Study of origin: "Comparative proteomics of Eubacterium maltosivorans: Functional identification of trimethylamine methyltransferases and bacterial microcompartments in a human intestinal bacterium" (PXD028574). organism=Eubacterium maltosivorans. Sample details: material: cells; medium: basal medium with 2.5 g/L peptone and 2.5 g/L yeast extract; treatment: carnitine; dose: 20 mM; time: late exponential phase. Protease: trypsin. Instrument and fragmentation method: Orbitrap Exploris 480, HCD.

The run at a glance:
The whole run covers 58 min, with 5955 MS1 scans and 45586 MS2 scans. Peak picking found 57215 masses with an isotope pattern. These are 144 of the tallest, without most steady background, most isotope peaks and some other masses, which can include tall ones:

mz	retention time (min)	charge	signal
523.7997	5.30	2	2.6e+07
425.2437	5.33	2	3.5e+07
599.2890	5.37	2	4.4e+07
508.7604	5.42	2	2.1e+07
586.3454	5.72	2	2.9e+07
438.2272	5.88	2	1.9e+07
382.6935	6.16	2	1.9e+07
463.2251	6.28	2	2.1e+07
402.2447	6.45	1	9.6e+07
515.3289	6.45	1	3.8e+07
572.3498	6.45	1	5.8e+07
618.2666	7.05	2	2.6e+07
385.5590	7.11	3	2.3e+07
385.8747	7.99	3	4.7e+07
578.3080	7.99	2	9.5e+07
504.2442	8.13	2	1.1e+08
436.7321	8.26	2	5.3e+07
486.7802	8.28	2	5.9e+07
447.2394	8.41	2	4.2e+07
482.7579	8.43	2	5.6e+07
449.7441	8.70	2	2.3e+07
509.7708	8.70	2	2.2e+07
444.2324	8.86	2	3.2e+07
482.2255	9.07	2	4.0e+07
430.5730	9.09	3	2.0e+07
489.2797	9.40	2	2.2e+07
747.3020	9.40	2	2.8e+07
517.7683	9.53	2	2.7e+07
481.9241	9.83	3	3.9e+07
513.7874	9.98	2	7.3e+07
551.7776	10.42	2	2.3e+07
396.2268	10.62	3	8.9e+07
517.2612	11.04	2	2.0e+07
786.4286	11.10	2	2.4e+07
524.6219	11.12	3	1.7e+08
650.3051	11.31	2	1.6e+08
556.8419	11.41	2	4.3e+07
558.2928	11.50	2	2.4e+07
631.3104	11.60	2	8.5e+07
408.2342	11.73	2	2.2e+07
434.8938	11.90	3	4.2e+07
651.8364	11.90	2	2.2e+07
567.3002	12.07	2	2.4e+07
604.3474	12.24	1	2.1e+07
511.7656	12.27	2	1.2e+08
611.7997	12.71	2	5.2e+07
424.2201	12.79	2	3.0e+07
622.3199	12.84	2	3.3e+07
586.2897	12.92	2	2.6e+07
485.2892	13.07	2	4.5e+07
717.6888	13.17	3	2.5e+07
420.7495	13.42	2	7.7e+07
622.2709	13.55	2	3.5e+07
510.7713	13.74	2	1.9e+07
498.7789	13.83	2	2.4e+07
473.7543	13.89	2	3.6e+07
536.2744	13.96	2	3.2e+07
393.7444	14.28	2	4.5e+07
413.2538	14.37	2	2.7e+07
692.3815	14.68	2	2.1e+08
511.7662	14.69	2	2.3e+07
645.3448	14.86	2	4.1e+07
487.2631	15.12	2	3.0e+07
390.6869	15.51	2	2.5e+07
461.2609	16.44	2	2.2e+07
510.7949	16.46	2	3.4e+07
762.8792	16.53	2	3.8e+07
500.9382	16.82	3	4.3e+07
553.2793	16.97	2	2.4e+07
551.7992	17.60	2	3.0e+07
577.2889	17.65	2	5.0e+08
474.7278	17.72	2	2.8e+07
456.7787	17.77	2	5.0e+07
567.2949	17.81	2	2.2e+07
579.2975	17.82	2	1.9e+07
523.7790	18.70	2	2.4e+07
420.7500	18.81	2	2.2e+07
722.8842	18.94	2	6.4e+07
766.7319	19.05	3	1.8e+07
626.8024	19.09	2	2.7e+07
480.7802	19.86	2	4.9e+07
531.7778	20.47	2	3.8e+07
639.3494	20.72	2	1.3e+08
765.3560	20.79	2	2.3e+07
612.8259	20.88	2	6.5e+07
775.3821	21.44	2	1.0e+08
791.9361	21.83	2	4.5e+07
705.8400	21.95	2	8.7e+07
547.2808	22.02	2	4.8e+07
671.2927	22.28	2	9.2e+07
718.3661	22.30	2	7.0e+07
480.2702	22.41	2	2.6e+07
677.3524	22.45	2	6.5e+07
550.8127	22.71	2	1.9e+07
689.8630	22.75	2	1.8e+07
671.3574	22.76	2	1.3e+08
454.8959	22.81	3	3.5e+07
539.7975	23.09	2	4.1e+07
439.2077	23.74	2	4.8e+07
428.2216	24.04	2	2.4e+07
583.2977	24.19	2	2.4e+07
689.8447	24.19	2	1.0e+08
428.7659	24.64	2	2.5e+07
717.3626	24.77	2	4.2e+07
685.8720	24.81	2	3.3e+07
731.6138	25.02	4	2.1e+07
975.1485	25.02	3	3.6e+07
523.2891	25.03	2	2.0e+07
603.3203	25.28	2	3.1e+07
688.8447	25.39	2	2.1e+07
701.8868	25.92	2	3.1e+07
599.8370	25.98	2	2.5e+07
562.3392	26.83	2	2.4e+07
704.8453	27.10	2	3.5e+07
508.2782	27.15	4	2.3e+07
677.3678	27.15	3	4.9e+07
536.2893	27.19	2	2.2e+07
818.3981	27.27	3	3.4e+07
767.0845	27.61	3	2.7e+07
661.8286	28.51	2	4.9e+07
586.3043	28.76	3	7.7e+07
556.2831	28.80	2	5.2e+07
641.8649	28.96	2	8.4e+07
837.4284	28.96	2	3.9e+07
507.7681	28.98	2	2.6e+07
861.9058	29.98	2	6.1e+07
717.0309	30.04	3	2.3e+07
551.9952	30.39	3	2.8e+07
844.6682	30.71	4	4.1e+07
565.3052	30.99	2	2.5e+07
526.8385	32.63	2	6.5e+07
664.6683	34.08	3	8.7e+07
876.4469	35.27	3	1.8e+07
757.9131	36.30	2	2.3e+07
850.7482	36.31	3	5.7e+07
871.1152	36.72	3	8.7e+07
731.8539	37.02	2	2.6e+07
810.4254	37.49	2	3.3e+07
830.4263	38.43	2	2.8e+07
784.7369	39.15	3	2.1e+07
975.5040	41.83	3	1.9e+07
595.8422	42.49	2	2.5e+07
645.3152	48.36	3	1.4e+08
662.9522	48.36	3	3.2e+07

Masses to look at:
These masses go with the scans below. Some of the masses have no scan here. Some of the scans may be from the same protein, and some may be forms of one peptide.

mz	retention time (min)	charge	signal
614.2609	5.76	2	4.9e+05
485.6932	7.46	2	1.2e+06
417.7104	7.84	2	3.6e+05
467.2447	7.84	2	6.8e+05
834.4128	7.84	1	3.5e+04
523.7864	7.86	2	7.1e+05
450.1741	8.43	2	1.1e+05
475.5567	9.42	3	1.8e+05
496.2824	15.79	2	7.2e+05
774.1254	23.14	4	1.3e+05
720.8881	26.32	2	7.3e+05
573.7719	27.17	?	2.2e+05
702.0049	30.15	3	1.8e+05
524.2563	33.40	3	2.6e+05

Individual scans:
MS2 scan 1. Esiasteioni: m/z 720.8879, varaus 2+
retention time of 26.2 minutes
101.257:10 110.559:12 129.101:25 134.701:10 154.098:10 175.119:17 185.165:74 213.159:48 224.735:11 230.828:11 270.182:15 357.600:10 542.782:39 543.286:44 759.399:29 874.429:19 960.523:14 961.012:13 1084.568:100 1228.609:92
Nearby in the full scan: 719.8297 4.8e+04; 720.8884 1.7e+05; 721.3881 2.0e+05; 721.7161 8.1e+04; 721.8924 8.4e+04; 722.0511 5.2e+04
Likeliest peptide: LVGSPLDNEIIDR
Est. probability: 0.99
From: Glycerol-3-phosphate dehydrogenase (CPZ25_007525, A0A4P9C951)
Marked peaks: 175.119 y1 | 185.165 a2 | 213.159 b2 | 270.182 b3 | 542.782 y9^2 | 543.286 y9^2+i | 759.399 y6 | 874.429 y7 | 1084.568 y9 | 1228.609 y11

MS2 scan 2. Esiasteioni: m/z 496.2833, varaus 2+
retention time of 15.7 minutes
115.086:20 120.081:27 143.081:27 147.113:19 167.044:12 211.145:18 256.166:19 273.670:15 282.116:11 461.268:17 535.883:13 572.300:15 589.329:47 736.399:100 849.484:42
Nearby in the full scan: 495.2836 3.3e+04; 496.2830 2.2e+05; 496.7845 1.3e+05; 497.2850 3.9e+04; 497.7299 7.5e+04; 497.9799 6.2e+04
Likeliest peptide: AALFQQSVK
Est. probability: 0.99
From: Glycerol-3-phosphate dehydrogenase (CPZ25_007525, A0A4P9C951)
Marked peaks: 115.086 a2 | 120.081 F immonium | 143.081 b2 | 147.113 y1 | 256.166 b3 | 461.268 y4 | 572.300 y5-NH3 | 589.329 y5 | 736.399 y6 | 849.484 y7

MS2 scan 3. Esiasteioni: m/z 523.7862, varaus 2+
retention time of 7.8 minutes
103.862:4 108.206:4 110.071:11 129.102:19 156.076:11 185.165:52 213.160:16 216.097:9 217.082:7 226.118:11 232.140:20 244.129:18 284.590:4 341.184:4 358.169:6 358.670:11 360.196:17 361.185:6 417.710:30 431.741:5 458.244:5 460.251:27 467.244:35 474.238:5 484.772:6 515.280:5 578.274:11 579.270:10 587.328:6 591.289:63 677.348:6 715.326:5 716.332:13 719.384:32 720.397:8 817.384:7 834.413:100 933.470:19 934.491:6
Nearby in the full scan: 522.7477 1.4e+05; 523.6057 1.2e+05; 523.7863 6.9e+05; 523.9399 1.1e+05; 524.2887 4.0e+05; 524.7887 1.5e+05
Likeliest peptide: IVDKMVEGR
Est. probability: 0.99
From: Elongation factor Ts (tsf, A0A2A5TA19)
Marked peaks: 185.165 a2 | 213.160 b2 | 232.140 y2 | 244.129 int DK | 360.196 y6^2 | 361.185 y3 | 417.710 y7^2 | 458.244 y8-H2O^2 | 460.251 y4 | 467.244 y8^2 | 474.238 int VDKM | 515.280 p-NH3^2 | 587.328 b5 | 591.289 y5 | 719.384 y6 | 817.384 y7-NH3 | 834.413 y7 | 933.470 y8

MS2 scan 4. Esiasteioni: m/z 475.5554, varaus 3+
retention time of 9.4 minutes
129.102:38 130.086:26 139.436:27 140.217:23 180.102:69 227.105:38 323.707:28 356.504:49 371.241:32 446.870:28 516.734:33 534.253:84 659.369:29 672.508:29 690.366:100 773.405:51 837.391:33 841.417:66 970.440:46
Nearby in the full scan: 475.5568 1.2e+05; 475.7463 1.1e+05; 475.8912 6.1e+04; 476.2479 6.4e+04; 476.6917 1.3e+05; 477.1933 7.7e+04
Likeliest peptide: EEVPEAEVEHEK
Est. probability: 0.90
From: Elongation factor Ts (tsf, A0A2A5TA19)
Marked peaks: 129.102 y1-H2O | 130.086 y1-NH3 | 356.504 y9^3 | 534.253 y9^2 | 841.417 y7 | 970.440 y8

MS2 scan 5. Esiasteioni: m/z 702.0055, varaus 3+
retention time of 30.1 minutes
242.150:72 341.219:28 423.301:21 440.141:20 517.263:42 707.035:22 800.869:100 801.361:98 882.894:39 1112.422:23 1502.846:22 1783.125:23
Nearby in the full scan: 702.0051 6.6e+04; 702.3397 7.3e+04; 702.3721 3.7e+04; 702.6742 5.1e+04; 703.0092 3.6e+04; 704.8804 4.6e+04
Likeliest peptide: LQVYPEYWEEHLPEGSK
Est. probability: 0.90
From: Glycerol-3-phosphate dehydrogenase (CPZ25_007525, A0A4P9C951)
Marked peaks: 242.150 b2 | 341.219 b3 | 517.263 y5 | 800.869 y13^2

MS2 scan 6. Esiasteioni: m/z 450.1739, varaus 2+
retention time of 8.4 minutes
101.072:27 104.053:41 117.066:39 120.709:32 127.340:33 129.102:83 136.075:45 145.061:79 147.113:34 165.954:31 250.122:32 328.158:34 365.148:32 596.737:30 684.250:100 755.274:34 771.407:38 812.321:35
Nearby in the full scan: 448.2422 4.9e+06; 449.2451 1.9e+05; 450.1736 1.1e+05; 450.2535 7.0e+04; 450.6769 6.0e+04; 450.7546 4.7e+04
Likeliest peptide: SGAGMMDCK
Est. probability: 0.99
From: Elongation factor Ts (tsf, A0A2A5TA19)
Marked peaks: 104.053 M immonium | 117.066 a2 | 129.102 y1-H2O | 145.061 b2 | 147.113 y1 | 250.122 y2 | 365.148 y3 | 684.250 y6

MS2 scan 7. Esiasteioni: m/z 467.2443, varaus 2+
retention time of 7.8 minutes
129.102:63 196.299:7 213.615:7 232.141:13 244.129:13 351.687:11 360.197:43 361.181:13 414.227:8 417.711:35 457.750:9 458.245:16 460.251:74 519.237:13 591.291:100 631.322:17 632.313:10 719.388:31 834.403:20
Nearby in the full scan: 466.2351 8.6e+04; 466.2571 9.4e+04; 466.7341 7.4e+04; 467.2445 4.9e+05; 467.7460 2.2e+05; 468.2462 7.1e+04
Against scan 3, the neutral mass is about 113.08 Da lighter. The two peak together, so the shorter may have broken off the longer in the ion source. Shared peaks include scan 3's y2, y3, y4, y5, y6, y6^2 and y7^2.
Likeliest peptide: VDKMVEGR
Est. probability: 0.99
From: Elongation factor Ts (tsf, A0A2A5TA19)
Marked peaks: 232.141 y2 | 244.129 int DK | 351.687 y6-NH3^2 | 360.197 y6^2 | 361.181 y3 | 417.711 y7^2 | 460.251 y4 | 591.291 y5 | 719.388 y6

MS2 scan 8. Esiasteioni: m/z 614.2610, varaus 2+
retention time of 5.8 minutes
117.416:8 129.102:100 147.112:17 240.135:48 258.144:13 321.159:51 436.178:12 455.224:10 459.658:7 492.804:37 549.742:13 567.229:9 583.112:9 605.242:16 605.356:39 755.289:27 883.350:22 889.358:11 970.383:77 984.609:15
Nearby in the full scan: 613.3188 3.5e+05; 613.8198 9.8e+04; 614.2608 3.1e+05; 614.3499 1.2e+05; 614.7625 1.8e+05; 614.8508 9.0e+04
Likeliest peptide: EKSGAGMMDC(pam)K
Est. probability: 0.90
From: Elongation factor Ts (tsf, A0A2A5TA19)
Marked peaks: 129.102 y1-H2O | 147.112 y1 | 240.135 b2-H2O | 258.144 b2 | 321.159 y2 | 455.224 b5-H2O | 549.742 y10^2 | 567.229 y4 | 755.289 y6 | 883.350 y8 | 889.358 b9-H2O | 970.383 y9

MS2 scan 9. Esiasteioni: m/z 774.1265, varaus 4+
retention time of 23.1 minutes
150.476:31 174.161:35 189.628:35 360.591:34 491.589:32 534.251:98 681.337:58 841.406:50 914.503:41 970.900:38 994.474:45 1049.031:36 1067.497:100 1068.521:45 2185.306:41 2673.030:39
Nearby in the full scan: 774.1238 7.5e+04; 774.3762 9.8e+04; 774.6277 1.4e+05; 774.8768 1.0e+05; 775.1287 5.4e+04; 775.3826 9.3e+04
Likeliest peptide: DVAMHIAAANPTYVSKEEVPEAEVEHEK
Est. probability: 0.60
Other possibilities: other - 0.40
From: Elongation factor Ts (tsf, A0A2A5TA19), if the peptide is right
Marked peaks: 534.251 y9^2 | 841.406 y7 | 994.474 b10 | 1067.497 y9

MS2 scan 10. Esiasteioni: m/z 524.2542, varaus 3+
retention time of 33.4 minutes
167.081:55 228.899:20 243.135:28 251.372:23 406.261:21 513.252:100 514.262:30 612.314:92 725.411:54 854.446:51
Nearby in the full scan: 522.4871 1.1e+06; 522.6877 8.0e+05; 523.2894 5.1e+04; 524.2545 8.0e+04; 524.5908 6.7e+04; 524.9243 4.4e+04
Likeliest peptide: EMDDLLEIVGGSHR
Est. probability: 0.90
From: Glycerol-3-phosphate dehydrogenase (CPZ25_007525, A0A4P9C951)
Marked peaks: 243.135 int LE | 513.252 y5 | 612.314 y6 | 725.411 y7 | 854.446 y8

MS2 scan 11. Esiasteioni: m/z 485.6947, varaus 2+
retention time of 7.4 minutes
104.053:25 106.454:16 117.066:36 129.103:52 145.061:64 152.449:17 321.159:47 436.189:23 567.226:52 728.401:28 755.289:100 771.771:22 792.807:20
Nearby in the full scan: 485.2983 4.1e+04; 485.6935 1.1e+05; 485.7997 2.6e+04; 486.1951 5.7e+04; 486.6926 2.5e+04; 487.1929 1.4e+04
Against scan 6, the neutral mass is about 71.04 Da heavier. The peaks in common include that scan's b2. Shifted by that mass: scan 6's y2 to 321.159, y3 to 436.189, y6 to 755.289.
Likeliest peptide: SGAGMMDC(pam)K
Est. probability: 0.75
Other possibilities: other - 0.25
From: Elongation factor Ts (tsf, A0A2A5TA19), if the peptide is right
Marked peaks: 104.053 M immonium | 117.066 a2 | 129.103 y1-H2O | 145.061 b2 | 321.159 y2 | 436.189 y3 | 567.226 y4 | 755.289 y6

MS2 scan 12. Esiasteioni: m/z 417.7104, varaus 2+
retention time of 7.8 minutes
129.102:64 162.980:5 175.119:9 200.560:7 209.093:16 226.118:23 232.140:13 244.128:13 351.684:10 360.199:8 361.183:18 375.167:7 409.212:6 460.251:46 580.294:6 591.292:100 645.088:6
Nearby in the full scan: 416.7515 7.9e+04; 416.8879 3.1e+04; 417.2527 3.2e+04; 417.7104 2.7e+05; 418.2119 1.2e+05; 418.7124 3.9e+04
Compared with scan 7, the neutral mass is about 99.07 Da lighter. The two peak together, so the shorter may have broken off the longer in the ion source. The peaks in common include that scan's y2, y3, y4, y5 and y6^2.
Likeliest peptide: DKMVEGR
Est. probability: 0.99
From: Elongation factor Ts (tsf, A0A2A5TA19)
Marked peaks: 175.119 y1 | 226.118 b2-H2O | 232.140 y2 | 244.128 b2 | 351.684 y6-NH3^2 | 360.199 y6^2 | 361.183 y3 | 375.167 b3 | 460.251 y4 | 591.292 y5

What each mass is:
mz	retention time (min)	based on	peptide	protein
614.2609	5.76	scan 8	EKSGAGMMDC(pam)K	tsf
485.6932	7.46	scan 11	SGAGMMDC(pam)K (uncertain)	tsf, if the peptide is right
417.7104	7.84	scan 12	DKMVEGR	tsf
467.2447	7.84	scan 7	VDKMVEGR	tsf
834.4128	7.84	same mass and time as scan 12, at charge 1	DKMVEGR	tsf
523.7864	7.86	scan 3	IVDKMVEGR	tsf
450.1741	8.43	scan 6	SGAGMMDCK	tsf
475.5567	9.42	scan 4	EEVPEAEVEHEK	tsf
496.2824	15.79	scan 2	AALFQQSVK	Glycerol-3-phosphate dehydrogenase (A0A4P9C951)
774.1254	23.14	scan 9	DVAMHIAAANPTYVSKEEVPEAEVEHEK (uncertain)	tsf, if the peptide is right
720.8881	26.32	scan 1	LVGSPLDNEIIDR	Glycerol-3-phosphate dehydrogenase (A0A4P9C951)
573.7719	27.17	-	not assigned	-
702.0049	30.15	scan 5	LQVYPEYWEEHLPEGSK	Glycerol-3-phosphate dehydrogenase (A0A4P9C951)
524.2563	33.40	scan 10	EMDDLLEIVGGSHR	Glycerol-3-phosphate dehydrogenase (A0A4P9C951)

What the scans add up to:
- Scans 1, 2, 5 and 10: 4 peptides of Glycerol-3-phosphate dehydrogenase (CPZ25_007525, A0A4P9C951). These scans cover residues 29-41, 118-134 and 226-248 of its 346 residues.
- Scans 3, 4, 6, 7, 8 and 12: 6 peptides of Elongation factor Ts (tsf, A0A2A5TA19). These scans cover residues 11-21, 110-121 and 137-145 of its 213 residues. Scans 9 and 11 may belong here too.